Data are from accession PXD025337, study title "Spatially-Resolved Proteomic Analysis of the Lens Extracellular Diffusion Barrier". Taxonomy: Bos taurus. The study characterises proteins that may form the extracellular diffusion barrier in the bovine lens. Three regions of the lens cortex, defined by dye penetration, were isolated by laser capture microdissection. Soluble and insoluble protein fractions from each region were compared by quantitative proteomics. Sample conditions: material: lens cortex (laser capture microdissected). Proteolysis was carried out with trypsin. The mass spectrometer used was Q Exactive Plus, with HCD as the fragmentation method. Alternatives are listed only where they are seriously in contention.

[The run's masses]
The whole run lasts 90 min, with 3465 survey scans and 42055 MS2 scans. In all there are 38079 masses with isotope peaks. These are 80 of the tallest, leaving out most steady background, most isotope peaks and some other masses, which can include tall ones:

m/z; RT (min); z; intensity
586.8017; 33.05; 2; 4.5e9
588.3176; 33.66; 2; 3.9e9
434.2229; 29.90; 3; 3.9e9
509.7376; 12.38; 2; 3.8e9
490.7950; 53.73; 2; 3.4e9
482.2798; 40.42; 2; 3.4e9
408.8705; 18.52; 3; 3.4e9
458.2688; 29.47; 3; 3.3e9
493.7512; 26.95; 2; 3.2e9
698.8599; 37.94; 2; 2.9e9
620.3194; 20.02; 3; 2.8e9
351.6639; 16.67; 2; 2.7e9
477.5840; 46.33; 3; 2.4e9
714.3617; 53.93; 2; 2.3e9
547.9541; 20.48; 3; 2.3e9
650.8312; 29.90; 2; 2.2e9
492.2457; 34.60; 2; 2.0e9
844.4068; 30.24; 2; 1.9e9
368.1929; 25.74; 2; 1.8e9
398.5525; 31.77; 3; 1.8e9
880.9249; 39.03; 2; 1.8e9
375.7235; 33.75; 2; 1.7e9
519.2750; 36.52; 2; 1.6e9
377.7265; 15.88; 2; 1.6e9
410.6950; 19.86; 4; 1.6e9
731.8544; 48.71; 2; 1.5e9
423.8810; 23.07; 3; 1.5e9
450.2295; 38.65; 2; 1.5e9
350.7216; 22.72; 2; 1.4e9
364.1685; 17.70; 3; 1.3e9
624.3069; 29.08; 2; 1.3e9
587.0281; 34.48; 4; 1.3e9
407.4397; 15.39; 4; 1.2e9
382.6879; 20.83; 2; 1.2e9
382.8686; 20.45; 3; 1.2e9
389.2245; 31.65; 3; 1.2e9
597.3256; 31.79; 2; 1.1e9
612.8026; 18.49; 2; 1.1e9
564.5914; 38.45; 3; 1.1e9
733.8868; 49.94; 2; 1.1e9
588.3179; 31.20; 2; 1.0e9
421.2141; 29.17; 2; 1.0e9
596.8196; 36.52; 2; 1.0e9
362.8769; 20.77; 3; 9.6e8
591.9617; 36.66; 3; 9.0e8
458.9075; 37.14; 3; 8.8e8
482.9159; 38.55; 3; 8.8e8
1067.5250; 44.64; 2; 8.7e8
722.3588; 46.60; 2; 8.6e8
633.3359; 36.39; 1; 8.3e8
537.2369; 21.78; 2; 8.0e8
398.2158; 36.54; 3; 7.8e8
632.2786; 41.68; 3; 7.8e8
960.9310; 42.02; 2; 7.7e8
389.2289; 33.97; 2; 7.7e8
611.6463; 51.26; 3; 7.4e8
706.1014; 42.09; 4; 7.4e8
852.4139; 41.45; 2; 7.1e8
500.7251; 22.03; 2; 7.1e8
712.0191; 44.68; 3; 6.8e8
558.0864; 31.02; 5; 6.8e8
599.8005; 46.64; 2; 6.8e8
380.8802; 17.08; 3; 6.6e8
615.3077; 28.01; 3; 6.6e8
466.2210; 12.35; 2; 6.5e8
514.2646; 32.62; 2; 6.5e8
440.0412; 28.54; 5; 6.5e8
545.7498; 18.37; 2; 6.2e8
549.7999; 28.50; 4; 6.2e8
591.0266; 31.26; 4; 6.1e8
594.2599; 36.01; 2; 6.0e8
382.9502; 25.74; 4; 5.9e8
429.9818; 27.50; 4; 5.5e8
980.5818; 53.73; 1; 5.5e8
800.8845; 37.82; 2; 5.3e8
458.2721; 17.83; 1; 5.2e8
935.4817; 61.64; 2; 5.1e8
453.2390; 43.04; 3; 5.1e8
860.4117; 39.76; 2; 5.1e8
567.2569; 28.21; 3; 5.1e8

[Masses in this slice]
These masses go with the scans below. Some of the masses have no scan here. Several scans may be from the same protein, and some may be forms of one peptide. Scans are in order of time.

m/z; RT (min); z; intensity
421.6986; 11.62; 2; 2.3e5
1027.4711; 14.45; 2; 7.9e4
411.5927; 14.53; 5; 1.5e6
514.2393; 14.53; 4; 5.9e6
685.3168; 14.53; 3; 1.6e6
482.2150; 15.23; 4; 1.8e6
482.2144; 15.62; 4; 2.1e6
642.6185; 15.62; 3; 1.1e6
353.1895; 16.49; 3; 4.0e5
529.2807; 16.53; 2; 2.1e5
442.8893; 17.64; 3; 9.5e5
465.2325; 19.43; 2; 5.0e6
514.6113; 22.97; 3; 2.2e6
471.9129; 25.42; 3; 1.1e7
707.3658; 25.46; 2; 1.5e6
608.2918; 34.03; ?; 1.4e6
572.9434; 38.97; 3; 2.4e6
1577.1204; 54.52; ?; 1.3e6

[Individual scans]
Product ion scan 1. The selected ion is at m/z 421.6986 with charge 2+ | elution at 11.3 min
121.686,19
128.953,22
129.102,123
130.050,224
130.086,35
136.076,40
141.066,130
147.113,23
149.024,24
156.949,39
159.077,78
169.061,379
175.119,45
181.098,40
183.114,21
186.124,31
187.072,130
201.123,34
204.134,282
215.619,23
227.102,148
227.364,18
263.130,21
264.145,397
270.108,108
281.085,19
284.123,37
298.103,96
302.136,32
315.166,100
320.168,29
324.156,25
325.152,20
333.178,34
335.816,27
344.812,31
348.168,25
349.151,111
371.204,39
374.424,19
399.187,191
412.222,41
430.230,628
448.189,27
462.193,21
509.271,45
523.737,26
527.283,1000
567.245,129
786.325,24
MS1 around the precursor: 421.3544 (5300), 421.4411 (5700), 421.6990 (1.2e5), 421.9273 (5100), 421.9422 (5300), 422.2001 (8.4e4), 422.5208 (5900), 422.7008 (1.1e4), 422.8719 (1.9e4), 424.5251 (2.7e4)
Rank 1: EGEPPEGK
Certainty: 99%
Source protein: Filensin (BFSP1, Q06002)
Assigned peaks:
- y1, 147.113
- y2, 204.134
- y3, 333.178
- y4, 430.230
- y4 2+, 215.619
- y5, 527.283
- y5 2+, 264.145
- b2, 187.072
- y1-H2O, 129.102
- y1-NH3, 130.086
- y2-H2O, 186.124
- y3-H2O, 315.166
- y4-H2O, 412.222
- y5-H2O, 509.271
- y7-H2O 2+, 348.168
- b2-H2O, 169.061
- b3-H2O, 298.103
- a2, 159.077
- int(EP), 227.102
- int(GEP), 284.123
- int(EPP), 324.156

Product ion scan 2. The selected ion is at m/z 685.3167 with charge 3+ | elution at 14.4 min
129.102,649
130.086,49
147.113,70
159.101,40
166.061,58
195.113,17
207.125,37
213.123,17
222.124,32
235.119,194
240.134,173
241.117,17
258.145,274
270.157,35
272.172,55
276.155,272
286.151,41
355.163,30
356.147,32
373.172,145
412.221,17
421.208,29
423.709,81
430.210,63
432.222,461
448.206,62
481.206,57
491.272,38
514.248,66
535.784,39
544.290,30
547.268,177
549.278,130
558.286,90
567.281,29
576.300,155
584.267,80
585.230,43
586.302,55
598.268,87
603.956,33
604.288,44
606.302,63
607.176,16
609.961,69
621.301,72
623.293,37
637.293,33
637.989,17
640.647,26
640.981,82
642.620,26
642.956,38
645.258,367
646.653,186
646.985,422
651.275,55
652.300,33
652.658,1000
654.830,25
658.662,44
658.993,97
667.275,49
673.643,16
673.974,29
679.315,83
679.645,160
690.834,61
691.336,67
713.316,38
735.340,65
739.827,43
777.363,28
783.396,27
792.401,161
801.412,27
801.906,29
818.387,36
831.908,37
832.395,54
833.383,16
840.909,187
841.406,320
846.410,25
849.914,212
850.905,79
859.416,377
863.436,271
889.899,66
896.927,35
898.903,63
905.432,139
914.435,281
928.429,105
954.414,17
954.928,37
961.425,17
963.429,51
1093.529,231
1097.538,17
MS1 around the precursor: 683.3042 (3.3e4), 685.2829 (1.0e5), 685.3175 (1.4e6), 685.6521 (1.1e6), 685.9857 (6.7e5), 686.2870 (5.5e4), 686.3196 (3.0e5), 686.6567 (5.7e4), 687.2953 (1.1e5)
Rank 1: KEDGRPPT(+79.97)PHPADKGDEK
Certainty: 90%
Source protein: Filensin (BFSP1, Q06002)
Assigned peaks:
- y1, 147.113
- y2, 276.155
- y4, 448.206
- y5, 576.300
- y8, 859.416
- y8 2+, 430.210
- y10, 1093.529
- y10 2+, 547.268
- y16 2+, 898.903
- y17 2+, 963.429
- y17 3+, 642.620
- b2, 258.145
- b3, 373.172
- b5, 586.302
- b8, 961.425
- b8 2+, 481.206
- b10 2+, 598.268
- b13 2+, 739.827
- b16 2+, 889.899
- b17 2+, 954.414
- y1-H2O, 129.102
- y1-NH3, 130.086
- y5-H2O, 558.286
- y8-H2O, 841.406
- y8-H2O 2+, 421.208
- y15-H3PO4 2+, 792.401
- y16-H3PO4 2+, 849.914
- y17-H3PO4 2+, 914.435
- b2-H2O, 240.134
- b2-NH3, 241.117
- b3-H2O, 355.163
- b3-NH3, 356.147
- b8-H3PO4, 863.436
- b8-H3PO4 2+, 432.222
- b10-H3PO4, 1097.538
- b10-H3PO4 2+, 549.278
- b13-H3PO4 2+, 690.834
- b15-H3PO4 2+, 783.396
- b16-H3PO4 2+, 840.909
- b17-H3PO4 2+, 905.432
- prec-H3PO4 3+, 652.658
- prec-H2O 3+, 679.315
- prec-NH3 3+, 679.645
- int(PP), 195.113
- int(PH-CO), 207.125
- int(PH), 235.119
- int(PADK), 412.221
- int(PADKGD), 584.267
- y17 3+ M+1, 642.956
- b13-H3PO4 2+ M+1, 691.336

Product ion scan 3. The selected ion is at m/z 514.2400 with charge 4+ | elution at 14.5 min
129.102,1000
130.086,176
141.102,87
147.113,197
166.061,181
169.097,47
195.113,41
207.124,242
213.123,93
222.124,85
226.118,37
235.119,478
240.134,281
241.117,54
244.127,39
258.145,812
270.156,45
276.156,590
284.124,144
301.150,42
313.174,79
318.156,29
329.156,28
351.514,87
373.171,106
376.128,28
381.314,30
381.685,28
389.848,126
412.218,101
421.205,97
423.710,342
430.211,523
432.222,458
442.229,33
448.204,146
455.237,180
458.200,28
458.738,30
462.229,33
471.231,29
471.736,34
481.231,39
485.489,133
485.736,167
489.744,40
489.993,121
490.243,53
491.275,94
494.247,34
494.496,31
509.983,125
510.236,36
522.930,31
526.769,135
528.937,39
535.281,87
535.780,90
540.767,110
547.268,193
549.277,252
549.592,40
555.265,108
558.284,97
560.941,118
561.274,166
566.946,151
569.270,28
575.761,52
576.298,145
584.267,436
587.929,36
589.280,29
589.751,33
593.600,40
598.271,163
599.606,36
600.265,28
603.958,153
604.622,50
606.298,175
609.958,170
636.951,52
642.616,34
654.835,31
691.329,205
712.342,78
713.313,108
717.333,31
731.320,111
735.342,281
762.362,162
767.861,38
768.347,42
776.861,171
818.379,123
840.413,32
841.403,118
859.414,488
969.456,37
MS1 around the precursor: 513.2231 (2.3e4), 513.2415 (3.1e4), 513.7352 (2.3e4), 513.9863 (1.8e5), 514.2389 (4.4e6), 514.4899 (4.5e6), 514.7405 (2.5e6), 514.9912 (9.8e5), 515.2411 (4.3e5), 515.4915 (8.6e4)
Same neutral mass as scan 2, in a different charge state and at about the same time. The peaks in common include that scan's y1, y2, y4, y5, y8, y8 2+, y10 2+ and y17 3+.
Rank 1: KEDGRPPT(+79.97)PHPADKGDEK
Certainty: 95%
Source protein: Filensin (BFSP1, Q06002)
Assigned peaks:
- y1, 147.113
- y2, 276.156
- y4, 448.204
- y5, 576.298
- y6, 691.329
- y7, 762.362
- y7 2+, 381.685
- y8, 859.414
- y8 2+, 430.211
- y10 2+, 547.268
- y16 3+, 599.606
- y17 3+, 642.616
- b2, 258.145
- b3, 373.171
- b10 2+, 598.271
- b16 3+, 593.600
- y1-H2O, 129.102
- y1-NH3, 130.086
- y5-H2O, 558.284
- y8-H2O 2+, 421.205
- b2-H2O, 240.134
- b2-NH3, 241.117
- b5-NH3, 569.270
- b8-H3PO4 2+, 432.222
- b10-H3PO4 2+, 549.277
- b10-NH3 2+, 589.751
- b13-NH3 2+, 731.320
- prec-H3PO4 4+, 489.744
- prec-NH3 4+, 509.983
- int(PA-CO), 141.102
- int(PA), 169.097
- int(PP), 195.113
- int(PH-CO), 207.124
- int(PH), 235.119
- int(DK), 244.127
- int(PAD), 284.124
- int(DKG), 301.150
- int(DGR), 329.156
- int(PPT(+79.97)), 376.128
- int(PADK), 412.218
- int(EDGR), 458.200
- int(PADKGD), 584.267
- prec-NH3 4+ M+1, 510.236

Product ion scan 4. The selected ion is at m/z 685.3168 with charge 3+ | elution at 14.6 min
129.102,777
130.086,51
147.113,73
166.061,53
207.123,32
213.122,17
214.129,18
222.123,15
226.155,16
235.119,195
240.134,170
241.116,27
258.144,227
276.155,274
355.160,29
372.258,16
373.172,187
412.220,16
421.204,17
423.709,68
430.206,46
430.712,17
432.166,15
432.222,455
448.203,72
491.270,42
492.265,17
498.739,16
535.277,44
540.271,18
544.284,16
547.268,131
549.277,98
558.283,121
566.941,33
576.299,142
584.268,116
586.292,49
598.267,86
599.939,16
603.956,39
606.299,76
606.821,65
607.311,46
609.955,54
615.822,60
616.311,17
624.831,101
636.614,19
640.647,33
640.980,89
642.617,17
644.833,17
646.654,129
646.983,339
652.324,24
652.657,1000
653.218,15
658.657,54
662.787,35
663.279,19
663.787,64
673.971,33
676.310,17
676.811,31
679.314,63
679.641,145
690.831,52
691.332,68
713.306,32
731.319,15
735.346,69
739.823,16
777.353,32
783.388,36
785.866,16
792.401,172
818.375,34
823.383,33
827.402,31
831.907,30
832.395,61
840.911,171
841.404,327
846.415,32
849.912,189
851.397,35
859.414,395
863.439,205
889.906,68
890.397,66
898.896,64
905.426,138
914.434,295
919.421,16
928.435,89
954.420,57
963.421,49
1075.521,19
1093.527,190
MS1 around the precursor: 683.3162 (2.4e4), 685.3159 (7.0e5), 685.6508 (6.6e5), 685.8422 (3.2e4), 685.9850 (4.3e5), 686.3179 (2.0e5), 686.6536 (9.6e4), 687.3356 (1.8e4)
The same precursor as scan 2 and at about the same time. The peaks in common include scan 2's y5, y8, y8 2+, y10, y10 2+, y16 2+, y17 2+ and y17 3+.
Rank 1: KEDGRPPT(+79.97)PHPADKGDEK
Certainty: 95%
Source protein: Filensin (BFSP1, Q06002)
Assigned peaks:
- y1, 147.113
- y2, 276.155
- y4, 448.203
- y5, 576.299
- y6, 691.332
- y8, 859.414
- y8 2+, 430.206
- y9 2+, 498.739
- y10, 1093.527
- y10 2+, 547.268
- y16 2+, 898.896
- y17 2+, 963.421
- y17 3+, 642.617
- b2, 258.144
- b3, 373.172
- b5, 586.292
- b10 2+, 598.267
- b13 2+, 739.823
- b16 2+, 889.906
- b17 2+, 954.420
- y1-H2O, 129.102
- y1-NH3, 130.086
- y5-H2O, 558.283
- y8-H2O 2+, 421.204
- y10-H2O, 1075.521
- y15-H3PO4 2+, 792.401
- y16-H3PO4 2+, 849.912
- y16-NH3 2+, 890.397
- y17-H3PO4 2+, 914.434
- b2-H2O, 240.134
- b2-NH3, 241.116
- b3-H2O, 355.160
- b8-H3PO4, 863.439
- b8-H3PO4 2+, 432.222
- b10-H3PO4 2+, 549.277
- b13-H3PO4 2+, 690.831
- b13-NH3 2+, 731.319
- b15-H3PO4 2+, 783.388
- b15-H2O 2+, 823.383
- b16-H3PO4 2+, 840.911
- b17-H3PO4 2+, 905.426
- prec-H3PO4 3+, 652.657
- prec-H2O 3+, 679.314
- prec-NH3 3+, 679.641
- int(PH-CO), 207.123
- int(GR), 214.129
- int(PH), 235.119
- int(PADK), 412.220
- int(PADKGD), 584.268

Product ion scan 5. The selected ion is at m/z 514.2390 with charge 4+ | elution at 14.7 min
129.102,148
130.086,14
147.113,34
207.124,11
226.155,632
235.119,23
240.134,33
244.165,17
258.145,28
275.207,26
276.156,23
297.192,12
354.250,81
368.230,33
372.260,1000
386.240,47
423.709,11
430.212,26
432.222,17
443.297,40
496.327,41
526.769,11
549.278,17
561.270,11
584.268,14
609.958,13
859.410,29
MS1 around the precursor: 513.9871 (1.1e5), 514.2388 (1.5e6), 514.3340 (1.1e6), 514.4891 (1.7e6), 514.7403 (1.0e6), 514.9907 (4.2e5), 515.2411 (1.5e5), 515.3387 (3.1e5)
The same neutral mass as scan 2, in a different charge state and at about the same time. Shared peaks include that scan's b2, y1, y2, y8 and y8 2+.
Rank 1: KEDGRPPT(+79.97)PHPADKGDEK
Certainty: 70%
Source protein: Filensin (BFSP1, Q06002), if the peptide is right
Assigned peaks:
- y1, 147.113
- y2, 276.156
- y8, 859.410
- y8 2+, 430.212
- b2, 258.145
- y1-H2O, 129.102
- y1-NH3, 130.086
- b2-H2O, 240.134
- b8-H3PO4 2+, 432.222
- b10-H3PO4 2+, 549.278

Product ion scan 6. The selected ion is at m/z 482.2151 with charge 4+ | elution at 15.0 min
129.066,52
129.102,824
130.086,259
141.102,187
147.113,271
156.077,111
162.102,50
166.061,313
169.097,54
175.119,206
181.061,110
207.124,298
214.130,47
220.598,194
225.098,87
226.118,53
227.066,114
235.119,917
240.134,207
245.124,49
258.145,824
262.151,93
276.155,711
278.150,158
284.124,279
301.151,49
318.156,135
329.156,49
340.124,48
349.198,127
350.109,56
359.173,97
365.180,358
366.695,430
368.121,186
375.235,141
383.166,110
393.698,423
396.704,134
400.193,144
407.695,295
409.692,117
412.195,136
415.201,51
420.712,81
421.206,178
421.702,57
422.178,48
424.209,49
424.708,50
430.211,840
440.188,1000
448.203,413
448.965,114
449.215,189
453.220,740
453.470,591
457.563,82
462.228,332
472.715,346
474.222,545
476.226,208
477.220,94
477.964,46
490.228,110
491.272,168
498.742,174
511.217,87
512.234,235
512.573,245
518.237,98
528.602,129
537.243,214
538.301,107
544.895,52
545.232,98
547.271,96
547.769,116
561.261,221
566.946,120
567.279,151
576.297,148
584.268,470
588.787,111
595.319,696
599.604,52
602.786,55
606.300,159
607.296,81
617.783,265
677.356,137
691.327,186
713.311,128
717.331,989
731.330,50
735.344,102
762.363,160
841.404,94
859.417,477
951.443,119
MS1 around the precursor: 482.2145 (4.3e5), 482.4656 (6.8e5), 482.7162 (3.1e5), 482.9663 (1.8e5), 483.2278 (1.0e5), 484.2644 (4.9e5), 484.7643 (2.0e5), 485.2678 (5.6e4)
Rank 1: EDGRPPT(+79.97)PHPADKGDEK
Certainty: 45%
Source protein: Filensin (BFSP1, Q06002), if the peptide is right
Assigned peaks:
- y1, 147.113
- y2, 276.155
- y4, 448.203
- y5, 576.297
- y6, 691.327
- y7, 762.363
- y8, 859.417
- y8 2+, 430.211
- y9 2+, 498.742
- y10 2+, 547.271
- y10 3+, 365.180
- y15 3+, 561.261
- y16 3+, 599.604
- y1-H2O, 129.102
- y1-NH3, 130.086
- y2-H2O, 258.145
- y8-H2O 2+, 421.206
- y8-NH3 2+, 421.702
- y11-H3PO4 2+, 588.787
- b2-H2O, 227.066
- b4-H2O, 440.188
- b4-H2O 2+, 220.598
- b5-H2O, 537.243
- b7-H3PO4, 735.344
- int(PAD), 284.124
- int(DKG), 301.151
- int(DGR), 329.156
- int(PHPAD), 518.237
- int(PADKGD), 584.268
- y10 2+ M+1, 547.769

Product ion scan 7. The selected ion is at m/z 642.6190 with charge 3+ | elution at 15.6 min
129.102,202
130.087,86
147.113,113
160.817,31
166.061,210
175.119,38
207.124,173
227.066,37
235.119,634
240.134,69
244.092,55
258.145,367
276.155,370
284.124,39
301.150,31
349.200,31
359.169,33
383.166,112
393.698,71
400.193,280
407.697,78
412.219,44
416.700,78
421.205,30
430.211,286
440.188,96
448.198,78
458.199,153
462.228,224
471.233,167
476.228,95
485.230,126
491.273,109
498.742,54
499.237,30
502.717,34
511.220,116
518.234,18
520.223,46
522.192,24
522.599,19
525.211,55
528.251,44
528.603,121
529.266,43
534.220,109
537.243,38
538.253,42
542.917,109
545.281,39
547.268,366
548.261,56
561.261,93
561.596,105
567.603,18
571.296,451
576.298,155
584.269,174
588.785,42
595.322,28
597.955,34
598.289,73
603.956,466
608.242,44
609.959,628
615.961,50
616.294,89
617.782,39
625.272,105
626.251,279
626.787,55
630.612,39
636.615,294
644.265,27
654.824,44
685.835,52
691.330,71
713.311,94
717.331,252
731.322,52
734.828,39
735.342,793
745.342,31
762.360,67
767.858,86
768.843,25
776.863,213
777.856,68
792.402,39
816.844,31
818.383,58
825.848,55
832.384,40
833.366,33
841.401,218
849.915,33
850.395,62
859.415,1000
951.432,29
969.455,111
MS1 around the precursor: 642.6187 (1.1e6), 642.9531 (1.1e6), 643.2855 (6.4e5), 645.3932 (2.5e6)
Compared with scan 2, this peptide measures about 128.09 Da lighter. The peaks in common include that scan's y1, y2, y4, y5, y8, y8 2+ and y10 2+. Shifted by that mass, divided by the ion's charge: that scan's b5 to 458.199 (b4 here), b10 2+ to 534.220 (b9 2+ here), b16 2+ to 825.848 (b15 2+ here).
Rank 1: EDGRPPT(+79.97)PHPADKGDEK
Certainty: 99%
Source protein: Filensin (BFSP1, Q06002)
Assigned peaks:
- y1, 147.113
- y2, 276.155
- y4, 448.198
- y5, 576.298
- y6, 691.330
- y7, 762.360
- y8, 859.415
- y8 2+, 430.211
- y9 2+, 498.742
- y10 2+, 547.268
- y13 2+, 734.828
- y15 3+, 561.261
- b4, 458.199
- b9 2+, 534.220
- b15 2+, 825.848
- y1-H2O, 129.102
- y1-NH3, 130.087
- y2-H2O, 258.145
- y7-NH3, 745.342
- y8-H2O 2+, 421.205
- y11-H3PO4 2+, 588.785
- y13-H3PO4 2+, 685.835
- y15-H3PO4 2+, 792.402
- y16-H3PO4 2+, 849.915
- b2-H2O, 227.066
- b4-H2O, 440.188
- b5-H2O, 537.243
- b7-H3PO4, 735.342
- b8-H3PO4 2+, 416.700
- b9-H3PO4, 969.455
- b9-H3PO4 2+, 485.230
- b9-H2O 2+, 525.211
- b12-H3PO4 2+, 626.787
- b15-H3PO4 2+, 776.863
- b15-H2O 2+, 816.844
- prec-H3PO4 3+, 609.959
- prec-H2O 3+, 636.615
- int(PH-CO), 207.124
- int(PH), 235.119
- int(PAD), 284.124
- int(DKG), 301.150
- int(PADK), 412.219
- int(PHPAD), 518.234
- int(PADKGD), 584.269
- y15 3+ M+1, 561.596

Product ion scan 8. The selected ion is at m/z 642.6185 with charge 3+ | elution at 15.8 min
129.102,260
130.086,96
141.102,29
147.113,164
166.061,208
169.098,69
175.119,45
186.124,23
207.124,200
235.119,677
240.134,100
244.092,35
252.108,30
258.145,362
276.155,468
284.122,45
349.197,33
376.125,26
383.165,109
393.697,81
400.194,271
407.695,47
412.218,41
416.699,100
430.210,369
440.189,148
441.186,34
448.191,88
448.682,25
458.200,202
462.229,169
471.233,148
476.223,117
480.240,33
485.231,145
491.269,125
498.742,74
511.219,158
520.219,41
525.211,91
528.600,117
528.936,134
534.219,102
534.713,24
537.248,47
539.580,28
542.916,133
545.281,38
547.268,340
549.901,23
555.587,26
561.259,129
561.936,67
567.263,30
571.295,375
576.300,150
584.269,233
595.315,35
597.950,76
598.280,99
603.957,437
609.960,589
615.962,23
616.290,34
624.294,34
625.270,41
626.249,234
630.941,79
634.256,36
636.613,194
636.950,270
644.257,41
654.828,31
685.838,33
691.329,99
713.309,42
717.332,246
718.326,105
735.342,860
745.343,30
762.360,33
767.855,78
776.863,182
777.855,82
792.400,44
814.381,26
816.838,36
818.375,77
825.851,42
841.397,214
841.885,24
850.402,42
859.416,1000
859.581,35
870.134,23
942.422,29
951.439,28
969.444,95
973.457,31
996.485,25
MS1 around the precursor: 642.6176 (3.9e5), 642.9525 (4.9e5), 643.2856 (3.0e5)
Same precursor as scan 7 and at about the same time. The peaks in common include scan 7's y5, y6, y7, y8, y8 2+, y9 2+, y10 2+ and y15 3+.
Rank 1: EDGRPPT(+79.97)PHPADKGDEK
Certainty: 98%
Source protein: Filensin (BFSP1, Q06002)
Assigned peaks:
- y1, 147.113
- y2, 276.155
- y5, 576.300
- y6, 691.329
- y7, 762.360
- y8, 859.416
- y8 2+, 430.210
- y9, 996.485
- y9 2+, 498.742
- y10 2+, 547.268
- y15 2+, 841.397
- y15 3+, 561.259
- b4, 458.200
- b9 2+, 534.219
- b15 2+, 825.851
- y1-H2O, 129.102
- y1-NH3, 130.086
- y2-H2O, 258.145
- y7-NH3, 745.343
- y13-H3PO4 2+, 685.838
- y15-H3PO4 2+, 792.400
- b4-H2O, 440.189
- b5-H2O, 537.248
- b7-H3PO4, 735.342
- b8-H3PO4 2+, 416.699
- b9-H3PO4, 969.444
- b9-H3PO4 2+, 485.231
- b9-H2O 2+, 525.211
- b15-H3PO4 2+, 776.863
- b15-H2O 2+, 816.838
- prec-H3PO4 3+, 609.960
- prec-H2O 3+, 636.613
- prec-NH3 3+, 636.950
- int(PA-CO), 141.102
- int(PA), 169.098
- int(KG), 186.124
- int(PH-CO), 207.124
- int(PH), 235.119
- int(PAD), 284.122
- int(PPT(+79.97)), 376.125
- int(PADK), 412.218
- int(PADKGD), 584.269

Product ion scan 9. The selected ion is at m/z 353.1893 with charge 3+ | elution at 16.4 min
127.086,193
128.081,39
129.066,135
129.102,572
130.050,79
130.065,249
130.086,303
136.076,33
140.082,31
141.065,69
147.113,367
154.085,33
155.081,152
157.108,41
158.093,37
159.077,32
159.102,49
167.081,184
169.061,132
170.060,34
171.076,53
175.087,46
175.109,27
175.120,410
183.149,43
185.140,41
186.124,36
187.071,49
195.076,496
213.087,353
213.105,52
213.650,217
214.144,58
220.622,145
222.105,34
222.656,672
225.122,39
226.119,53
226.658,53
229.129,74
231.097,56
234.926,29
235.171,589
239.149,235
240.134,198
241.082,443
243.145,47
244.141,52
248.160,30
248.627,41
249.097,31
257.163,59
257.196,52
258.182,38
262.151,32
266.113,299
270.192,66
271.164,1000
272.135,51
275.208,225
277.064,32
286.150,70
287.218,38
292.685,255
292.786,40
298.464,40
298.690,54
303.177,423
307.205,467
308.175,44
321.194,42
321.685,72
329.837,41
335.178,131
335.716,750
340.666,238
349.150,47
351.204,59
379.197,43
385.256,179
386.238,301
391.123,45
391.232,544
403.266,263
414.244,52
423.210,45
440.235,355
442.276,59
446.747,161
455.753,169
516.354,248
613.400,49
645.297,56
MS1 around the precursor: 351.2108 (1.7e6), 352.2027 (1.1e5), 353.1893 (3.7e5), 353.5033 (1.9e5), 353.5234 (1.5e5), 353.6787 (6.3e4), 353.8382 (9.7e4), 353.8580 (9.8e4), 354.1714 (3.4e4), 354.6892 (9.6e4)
Rank 1: EEEGPLQKK
Certainty: 99%
Source protein: Filensin (BFSP1, Q06002)
Assigned peaks:
- y1, 147.113
- y2, 275.208
- y3, 403.266
- y4, 516.354
- y5, 613.400
- y5 2+, 307.205
- y6 2+, 335.716
- y1-H2O, 129.102
- y1-NH3, 130.086
- y2-H2O, 257.196
- y2-NH3, 258.182
- y3-H2O, 385.256
- y3-NH3, 386.238
- y5-NH3 2+, 298.690
- y7-H2O 2+, 391.232
- y8-H2O 2+, 455.753
- b2-H2O, 241.082
- a2, 231.097

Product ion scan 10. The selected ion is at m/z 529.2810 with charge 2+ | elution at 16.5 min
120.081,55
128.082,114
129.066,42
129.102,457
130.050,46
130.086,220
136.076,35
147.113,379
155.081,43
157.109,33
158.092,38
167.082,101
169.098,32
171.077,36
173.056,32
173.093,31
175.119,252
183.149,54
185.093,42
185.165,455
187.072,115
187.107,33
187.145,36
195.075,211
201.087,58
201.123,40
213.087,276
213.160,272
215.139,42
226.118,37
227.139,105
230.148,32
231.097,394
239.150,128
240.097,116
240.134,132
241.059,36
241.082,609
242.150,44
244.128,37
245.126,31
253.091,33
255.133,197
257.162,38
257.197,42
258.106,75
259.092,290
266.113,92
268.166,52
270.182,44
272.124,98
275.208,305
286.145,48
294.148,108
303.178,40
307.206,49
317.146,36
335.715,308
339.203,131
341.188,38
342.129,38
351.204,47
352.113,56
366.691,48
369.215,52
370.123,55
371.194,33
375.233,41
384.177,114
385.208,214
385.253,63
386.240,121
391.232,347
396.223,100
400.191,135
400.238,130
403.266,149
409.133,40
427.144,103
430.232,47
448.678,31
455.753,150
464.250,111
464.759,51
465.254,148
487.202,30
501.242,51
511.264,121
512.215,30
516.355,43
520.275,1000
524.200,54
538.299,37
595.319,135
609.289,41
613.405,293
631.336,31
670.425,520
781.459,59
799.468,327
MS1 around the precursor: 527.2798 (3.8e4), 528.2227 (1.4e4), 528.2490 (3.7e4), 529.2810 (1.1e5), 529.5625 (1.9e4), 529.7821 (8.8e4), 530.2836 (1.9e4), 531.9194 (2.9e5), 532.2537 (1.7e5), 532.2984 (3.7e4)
Same neutral mass as scan 9, in a different charge state and at about the same time. Shared peaks include scan 9's y1, y2, y3, y4, y5, y5 2+ and y6 2+.
Rank 1: EEEGPLQKK
Certainty: 99%
Source protein: Filensin (BFSP1, Q06002)
Assigned peaks:
- y1, 147.113
- y2, 275.208
- y3, 403.266
- y4, 516.355
- y5, 613.405
- y5 2+, 307.206
- y6, 670.425
- y6 2+, 335.715
- y7, 799.468
- y7 2+, 400.238
- y8 2+, 464.759
- b2, 259.092
- y1-H2O, 129.102
- y1-NH3, 130.086
- y2-H2O, 257.197
- y3-H2O, 385.253
- y3-NH3, 386.240
- y7-H2O, 781.459
- y7-H2O 2+, 391.232
- y8-H2O 2+, 455.753
- b2-H2O, 241.082
- b3-H2O, 370.123
- b4-H2O, 427.144
- b5-H2O, 524.200
- a2, 231.097
- prec-H2O 2+, 520.275
- int(GP), 155.081
- int(EG), 187.072
- int(LQ), 242.150
- int(QK), 257.162
- int(GPL), 268.166
- int(PLQ), 339.203
- int(GPLQ), 396.223

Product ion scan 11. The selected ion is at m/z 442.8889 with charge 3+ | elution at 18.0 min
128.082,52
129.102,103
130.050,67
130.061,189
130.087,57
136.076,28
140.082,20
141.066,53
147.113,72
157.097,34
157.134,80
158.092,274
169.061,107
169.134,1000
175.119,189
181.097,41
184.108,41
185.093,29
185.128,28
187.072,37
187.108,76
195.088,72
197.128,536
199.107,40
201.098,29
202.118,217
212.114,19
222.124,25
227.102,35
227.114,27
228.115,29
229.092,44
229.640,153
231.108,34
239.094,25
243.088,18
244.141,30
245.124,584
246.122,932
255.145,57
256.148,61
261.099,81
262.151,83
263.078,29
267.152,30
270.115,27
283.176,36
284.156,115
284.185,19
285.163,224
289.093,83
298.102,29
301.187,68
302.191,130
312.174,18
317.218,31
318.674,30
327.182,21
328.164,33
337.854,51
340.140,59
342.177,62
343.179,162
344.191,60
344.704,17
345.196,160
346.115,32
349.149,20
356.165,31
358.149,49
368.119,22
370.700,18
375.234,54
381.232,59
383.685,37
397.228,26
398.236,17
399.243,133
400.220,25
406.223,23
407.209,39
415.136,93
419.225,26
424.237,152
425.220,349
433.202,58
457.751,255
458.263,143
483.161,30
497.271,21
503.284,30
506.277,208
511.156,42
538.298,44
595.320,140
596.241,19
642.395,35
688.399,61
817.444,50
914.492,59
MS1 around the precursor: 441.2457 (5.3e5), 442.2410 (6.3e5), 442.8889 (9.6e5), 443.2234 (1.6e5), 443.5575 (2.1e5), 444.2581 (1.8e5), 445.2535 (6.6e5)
Relative to scan 1, the neutral mass is about 484.26 Da heavier. Recurring here: scan 1's b2 and y1. Moved by the same mass, divided by the ion's charge: that scan's y2 to 688.399 (y7 here), y3 to 817.444 (y8 here), y4 to 914.492 (y9 here), y4 2+ to 457.751 (y9 2+ here), y5 2+ to 506.277 (y10 2+ here).
Rank 1: EGEPPEGKGEGLK
Certainty: 90%
Source protein: Filensin (BFSP1, Q06002)
Assigned peaks:
- y1, 147.113
- y3, 317.218
- y5, 503.284
- y7, 688.399
- y7 2+, 344.704
- y8, 817.444
- y9, 914.492
- y9 2+, 457.751
- y10 2+, 506.277
- y10 3+, 337.854
- b2, 187.072
- y1-H2O, 129.102
- y1-NH3, 130.087
- y8-H2O 2+, 400.220
- y10-H2O 2+, 497.271
- b2-H2O, 169.061
- b3-H2O, 298.102

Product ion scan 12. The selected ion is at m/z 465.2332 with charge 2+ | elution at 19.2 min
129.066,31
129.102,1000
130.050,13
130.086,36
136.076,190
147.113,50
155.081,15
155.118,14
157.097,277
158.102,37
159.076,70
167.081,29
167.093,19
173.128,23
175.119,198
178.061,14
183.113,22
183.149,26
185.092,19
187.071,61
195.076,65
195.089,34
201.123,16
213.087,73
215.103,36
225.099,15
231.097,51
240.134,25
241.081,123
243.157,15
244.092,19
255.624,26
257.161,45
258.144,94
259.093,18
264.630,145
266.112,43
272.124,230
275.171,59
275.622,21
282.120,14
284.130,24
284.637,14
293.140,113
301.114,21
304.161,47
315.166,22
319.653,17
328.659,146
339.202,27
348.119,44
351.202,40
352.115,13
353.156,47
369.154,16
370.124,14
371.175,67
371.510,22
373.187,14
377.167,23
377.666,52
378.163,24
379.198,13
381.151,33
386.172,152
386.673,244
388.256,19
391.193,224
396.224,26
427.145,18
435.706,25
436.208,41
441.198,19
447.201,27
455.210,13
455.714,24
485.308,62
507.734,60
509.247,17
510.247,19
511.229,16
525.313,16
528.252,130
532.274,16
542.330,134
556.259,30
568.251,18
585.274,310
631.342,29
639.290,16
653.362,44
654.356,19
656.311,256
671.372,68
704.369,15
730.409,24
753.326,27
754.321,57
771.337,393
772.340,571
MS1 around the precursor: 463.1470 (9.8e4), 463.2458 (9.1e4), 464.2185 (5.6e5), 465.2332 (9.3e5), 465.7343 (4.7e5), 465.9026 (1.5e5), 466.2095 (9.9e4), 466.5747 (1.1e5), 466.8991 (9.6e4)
Relative to scan 9, the neutral mass is about 128.09 Da lighter. Shared peaks include that scan's y1. Moved by the same mass, divided by the ion's charge: scan 9's y3 to 275.171 (y2 here), y4 to 388.256 (y3 here), y5 to 485.308 (y4 here), y5 2+ to 243.157 (y4 2+ here).
Rank 1: EEEGPLQK
Certainty: 90%
Source protein: Filensin (BFSP1, Q06002)
Assigned peaks:
- y1, 147.113
- y2, 275.171
- y3, 388.256
- y4, 485.308
- y4 2+, 243.157
- y5, 542.330
- y6, 671.372
- b2, 259.093
- y1-H2O, 129.102
- y1-NH3, 130.086
- y2-H2O, 257.161
- y2-NH3, 258.144
- y6-H2O, 653.362
- b2-H2O, 241.081
- b3-H2O, 370.124
- b4-H2O, 427.145
- a2, 231.097

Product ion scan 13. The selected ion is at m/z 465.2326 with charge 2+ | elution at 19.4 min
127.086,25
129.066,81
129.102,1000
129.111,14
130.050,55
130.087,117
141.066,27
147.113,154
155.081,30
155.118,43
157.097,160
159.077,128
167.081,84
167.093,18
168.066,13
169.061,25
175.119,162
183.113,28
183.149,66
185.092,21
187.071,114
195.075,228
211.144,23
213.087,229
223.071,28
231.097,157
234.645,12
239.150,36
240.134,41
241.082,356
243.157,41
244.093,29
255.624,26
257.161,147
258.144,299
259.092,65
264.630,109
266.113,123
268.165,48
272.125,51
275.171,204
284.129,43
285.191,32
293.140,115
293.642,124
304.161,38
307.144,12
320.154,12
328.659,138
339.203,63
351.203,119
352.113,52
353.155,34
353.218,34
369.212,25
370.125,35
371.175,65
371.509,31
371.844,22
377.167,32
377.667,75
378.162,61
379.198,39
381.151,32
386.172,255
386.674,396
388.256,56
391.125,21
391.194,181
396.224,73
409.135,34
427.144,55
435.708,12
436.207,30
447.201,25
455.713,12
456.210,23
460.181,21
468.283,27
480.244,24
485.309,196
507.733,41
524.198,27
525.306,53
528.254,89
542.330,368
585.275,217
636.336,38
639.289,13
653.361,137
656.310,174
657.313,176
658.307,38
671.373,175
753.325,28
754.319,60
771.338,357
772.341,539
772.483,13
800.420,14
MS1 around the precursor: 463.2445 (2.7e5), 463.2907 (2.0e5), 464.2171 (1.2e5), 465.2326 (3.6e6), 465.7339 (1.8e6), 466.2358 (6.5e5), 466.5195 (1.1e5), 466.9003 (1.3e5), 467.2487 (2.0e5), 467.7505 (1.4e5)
Same precursor as scan 12 and at about the same time. Shared peaks include scan 12's b2, y1, y2, y3, y4, y4 2+, y5 and y6.
Rank 1: EEEGPLQK
Certainty: 99%
Source protein: Filensin (BFSP1, Q06002)
Assigned peaks:
- y1, 147.113
- y2, 275.171
- y3, 388.256
- y4, 485.309
- y4 2+, 243.157
- y5, 542.330
- y6, 671.373
- y7, 800.420
- b2, 259.092
- y1-H2O, 129.102
- y1-NH3, 130.087
- y2-H2O, 257.161
- y2-NH3, 258.144
- y4-NH3, 468.283
- y4-NH3 2+, 234.645
- y5-NH3, 525.306
- y6-H2O, 653.361
- b2-H2O, 241.082
- b3-H2O, 370.125
- b4-H2O, 427.144
- b5-H2O, 524.198
- a2, 231.097
- int(GPL), 268.165
- int(PLQ), 339.203
- int(GPLQ), 396.224

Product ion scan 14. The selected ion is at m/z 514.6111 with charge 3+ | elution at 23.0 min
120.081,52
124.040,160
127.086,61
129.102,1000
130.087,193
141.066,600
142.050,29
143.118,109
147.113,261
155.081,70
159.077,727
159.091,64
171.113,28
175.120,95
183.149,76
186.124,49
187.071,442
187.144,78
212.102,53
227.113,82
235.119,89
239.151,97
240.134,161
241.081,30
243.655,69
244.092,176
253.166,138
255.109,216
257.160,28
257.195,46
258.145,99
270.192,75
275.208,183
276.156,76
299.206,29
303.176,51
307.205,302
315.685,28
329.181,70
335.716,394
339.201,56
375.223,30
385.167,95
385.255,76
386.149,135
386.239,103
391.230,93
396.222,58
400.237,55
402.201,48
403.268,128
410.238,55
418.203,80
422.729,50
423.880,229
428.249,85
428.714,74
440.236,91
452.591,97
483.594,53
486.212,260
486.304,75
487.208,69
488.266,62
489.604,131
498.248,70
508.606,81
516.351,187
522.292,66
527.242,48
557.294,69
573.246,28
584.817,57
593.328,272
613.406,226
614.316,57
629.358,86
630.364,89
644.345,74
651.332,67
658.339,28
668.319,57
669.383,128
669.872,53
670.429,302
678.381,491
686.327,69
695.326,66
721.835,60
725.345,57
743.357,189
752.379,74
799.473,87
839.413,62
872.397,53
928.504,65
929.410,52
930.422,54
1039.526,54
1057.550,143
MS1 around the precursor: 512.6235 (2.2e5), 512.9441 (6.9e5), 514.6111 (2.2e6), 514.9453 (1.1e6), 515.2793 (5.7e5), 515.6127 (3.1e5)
Against scan 10, this peptide measures about 484.26 Da heavier. Shared peaks include that scan's y3, y4, y5, y5 2+, y6, y6 2+, y7 and y7 2+. Moved by the same mass: that scan's b2 to 743.357 (b7 here).
Rank 1: GEGLKEEEGPLQKK
Certainty: 99%
Source protein: Filensin (BFSP1, Q06002)
Assigned peaks:
- y1, 147.113
- y2, 275.208
- y3, 403.268
- y4, 516.351
- y5, 613.406
- y5 2+, 307.205
- y6, 670.429
- y6 2+, 335.716
- y7, 799.473
- y7 2+, 400.237
- y8, 928.504
- y9, 1057.550
- y10 2+, 593.328
- y12 2+, 678.381
- y12 3+, 452.591
- b2, 187.071
- b3, 244.092
- b6, 614.316
- b7, 743.357
- b8, 872.397
- b9, 929.410
- y1-H2O, 129.102
- y1-NH3, 130.087
- y2-H2O, 257.195
- y3-H2O, 385.255
- y3-NH3, 386.239
- y7-H2O 2+, 391.230
- y10-NH3 2+, 584.817
- y12-H2O 2+, 669.383
- y12-NH3 2+, 669.872
- b7-H2O, 725.345
- a2, 159.077
- prec-H2O 3+, 508.606
- int(GP-CO), 127.086
- int(GL-CO), 143.118
- int(GP), 155.081
- int(GL), 171.113
- int(KE-H2O), 240.134
- int(QK), 257.160
- int(KE), 258.145
- int(GLK), 299.206
- int(PLQ), 339.201
- int(GPLQ), 396.222
- int(EGLK), 428.249
- b9 M+1, 930.422

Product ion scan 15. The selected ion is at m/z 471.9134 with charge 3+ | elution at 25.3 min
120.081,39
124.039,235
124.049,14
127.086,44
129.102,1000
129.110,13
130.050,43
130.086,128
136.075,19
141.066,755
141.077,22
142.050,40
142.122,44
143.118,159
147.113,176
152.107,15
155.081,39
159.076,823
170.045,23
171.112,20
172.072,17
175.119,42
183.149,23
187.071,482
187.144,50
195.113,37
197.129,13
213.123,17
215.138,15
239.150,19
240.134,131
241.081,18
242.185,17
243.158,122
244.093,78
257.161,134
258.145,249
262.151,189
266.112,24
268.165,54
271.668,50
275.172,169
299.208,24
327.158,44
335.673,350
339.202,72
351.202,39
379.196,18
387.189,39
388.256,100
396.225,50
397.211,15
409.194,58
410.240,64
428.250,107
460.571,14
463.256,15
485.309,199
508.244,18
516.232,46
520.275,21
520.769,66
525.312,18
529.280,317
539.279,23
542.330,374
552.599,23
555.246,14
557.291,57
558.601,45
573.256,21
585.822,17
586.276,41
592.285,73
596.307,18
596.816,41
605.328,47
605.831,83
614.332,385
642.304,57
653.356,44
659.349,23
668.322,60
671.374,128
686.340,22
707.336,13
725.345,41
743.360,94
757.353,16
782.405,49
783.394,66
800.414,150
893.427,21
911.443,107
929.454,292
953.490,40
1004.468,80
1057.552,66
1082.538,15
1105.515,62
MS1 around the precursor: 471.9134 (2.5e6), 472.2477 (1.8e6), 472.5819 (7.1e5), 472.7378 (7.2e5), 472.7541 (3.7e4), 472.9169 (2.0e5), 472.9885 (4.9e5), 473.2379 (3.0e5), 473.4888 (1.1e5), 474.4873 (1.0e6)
Relative to scan 14, the neutral mass is about 128.09 Da lighter. Shared peaks include that scan's b2, b3, b7 and y1. Moved by the same mass, divided by the ion's charge: that scan's y3 to 275.172 (y2 here), y4 to 388.256 (y3 here), y5 to 485.309 (y4 here), y5 2+ to 243.158 (y4 2+ here), y6 to 542.330 (y5 here).
Rank 1: GEGLKEEEGPLQK
Certainty: 99%
Source protein: Filensin (BFSP1, Q06002)
Assigned peaks:
- y1, 147.113
- y2, 275.172
- y3, 388.256
- y4, 485.309
- y4 2+, 243.158
- y5, 542.330
- y5 2+, 271.668
- y6, 671.374
- y7, 800.414
- y8, 929.454
- y9, 1057.552
- y9 2+, 529.280
- y10 2+, 585.822
- y11 2+, 614.332
- b2, 187.071
- b3, 244.093
- b7, 743.360
- y1-H2O, 129.102
- y1-NH3, 130.086
- y2-H2O, 257.161
- y2-NH3, 258.145
- y6-H2O, 653.356
- y7-H2O, 782.405
- y7-NH3, 783.394
- y8-H2O, 911.443
- y9-H2O 2+, 520.275
- y9-NH3 2+, 520.769
- y11-H2O 2+, 605.328
- b6-H2O, 596.307
- b7-H2O, 725.345
- a2, 159.076
- int(GP-CO), 127.086
- int(GL-CO), 143.118
- int(GP), 155.081
- int(GL), 171.112
- int(LK), 242.185
- int(GPL), 268.165
- int(GLK), 299.208
- int(PLQ), 339.202
- int(KEE), 387.189
- int(GPLQ), 396.225
- int(EGPL), 397.211
- int(EGLK), 428.250
- int(KEEE), 516.232

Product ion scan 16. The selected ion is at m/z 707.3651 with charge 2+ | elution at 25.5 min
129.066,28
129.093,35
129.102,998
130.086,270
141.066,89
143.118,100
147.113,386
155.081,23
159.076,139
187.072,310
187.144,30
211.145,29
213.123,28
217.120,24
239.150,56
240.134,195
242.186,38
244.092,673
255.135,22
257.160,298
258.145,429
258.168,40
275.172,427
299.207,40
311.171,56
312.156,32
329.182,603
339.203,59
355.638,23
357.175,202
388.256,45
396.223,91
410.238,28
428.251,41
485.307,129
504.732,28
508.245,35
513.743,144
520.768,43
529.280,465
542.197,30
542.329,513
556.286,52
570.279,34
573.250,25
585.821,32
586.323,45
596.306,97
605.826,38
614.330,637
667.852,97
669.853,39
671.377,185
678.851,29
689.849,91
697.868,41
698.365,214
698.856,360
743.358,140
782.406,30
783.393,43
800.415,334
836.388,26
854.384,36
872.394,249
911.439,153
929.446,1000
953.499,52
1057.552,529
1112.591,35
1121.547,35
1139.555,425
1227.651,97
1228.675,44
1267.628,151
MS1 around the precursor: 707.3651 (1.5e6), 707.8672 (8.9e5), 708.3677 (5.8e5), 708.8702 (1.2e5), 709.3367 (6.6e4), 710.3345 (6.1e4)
Same neutral mass as scan 15, at another charge and at about the same time. Shared peaks include that scan's y5, y6, y7, y8, y9, y9 2+, y10 2+ and y11 2+.
Rank 1: GEGLKEEEGPLQK
Certainty: 99%
Source protein: Filensin (BFSP1, Q06002)
Assigned peaks:
- y1, 147.113
- y2, 275.172
- y3, 388.256
- y4, 485.307
- y5, 542.329
- y6, 671.377
- y7, 800.415
- y8, 929.446
- y9, 1057.552
- y9 2+, 529.280
- y10 2+, 585.821
- y11, 1227.651
- y11 2+, 614.330
- y12 2+, 678.851
- b2, 187.072
- b3, 244.092
- b4, 357.175
- b7, 743.358
- b8, 872.394
- b10 2+, 513.743
- b11, 1139.555
- b11 2+, 570.279
- b12, 1267.628
- y1-H2O, 129.102
- y1-NH3, 130.086
- y2-H2O, 257.160
- y2-NH3, 258.145
- y7-H2O, 782.406
- y7-NH3, 783.393
- y8-H2O, 911.439
- y9-NH3 2+, 520.768
- y11-NH3 2+, 605.826
- y12-H2O 2+, 669.853
- b6-H2O, 596.306
- b8-H2O, 854.384
- b10-H2O 2+, 504.732
- b11-H2O, 1121.547
- a2, 159.076
- a4, 329.182
- prec-H2O 2+, 698.365
- prec-NH3 2+, 698.856
- int(GP), 155.081
- int(PL), 211.145
- int(LK), 242.186
- int(GLK), 299.207
- int(PLQ), 339.203
- int(GPLQ), 396.223
- int(EGLK), 428.251
- y10 2+ M+1, 586.323

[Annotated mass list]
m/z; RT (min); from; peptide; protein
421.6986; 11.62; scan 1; EGEPPEGK; BFSP1
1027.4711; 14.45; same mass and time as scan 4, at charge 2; KEDGRPPT(+79.97)PHPADKGDEK; BFSP1
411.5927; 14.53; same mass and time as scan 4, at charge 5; KEDGRPPT(+79.97)PHPADKGDEK; BFSP1
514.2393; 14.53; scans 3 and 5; KEDGRPPT(+79.97)PHPADKGDEK; BFSP1
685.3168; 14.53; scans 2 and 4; KEDGRPPT(+79.97)PHPADKGDEK; BFSP1
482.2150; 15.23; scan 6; EDGRPPT(+79.97)PHPADKGDEK (only a guess); BFSP1, if the peptide is right
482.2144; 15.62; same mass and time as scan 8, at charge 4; EDGRPPT(+79.97)PHPADKGDEK; BFSP1
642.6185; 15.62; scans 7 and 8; EDGRPPT(+79.97)PHPADKGDEK; BFSP1
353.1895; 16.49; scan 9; EEEGPLQKK; BFSP1
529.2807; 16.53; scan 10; EEEGPLQKK; BFSP1
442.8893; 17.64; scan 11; EGEPPEGKGEGLK; BFSP1
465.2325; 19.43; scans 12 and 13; EEEGPLQK; BFSP1
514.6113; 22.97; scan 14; GEGLKEEEGPLQKK; BFSP1
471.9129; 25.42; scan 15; GEGLKEEEGPLQK; BFSP1
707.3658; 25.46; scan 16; GEGLKEEEGPLQK; BFSP1
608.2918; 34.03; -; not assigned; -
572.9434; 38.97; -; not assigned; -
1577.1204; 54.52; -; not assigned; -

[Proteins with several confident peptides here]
- Scans 1, 2, 3, 4, 7, 8, 9, 10, 11, 12, 13, 14, 15 and 16: 8 peptides of Filensin (BFSP1, Q06002). These scans cover residues 600-638 of its 757 residues. Scans 5 and 6 may belong here too.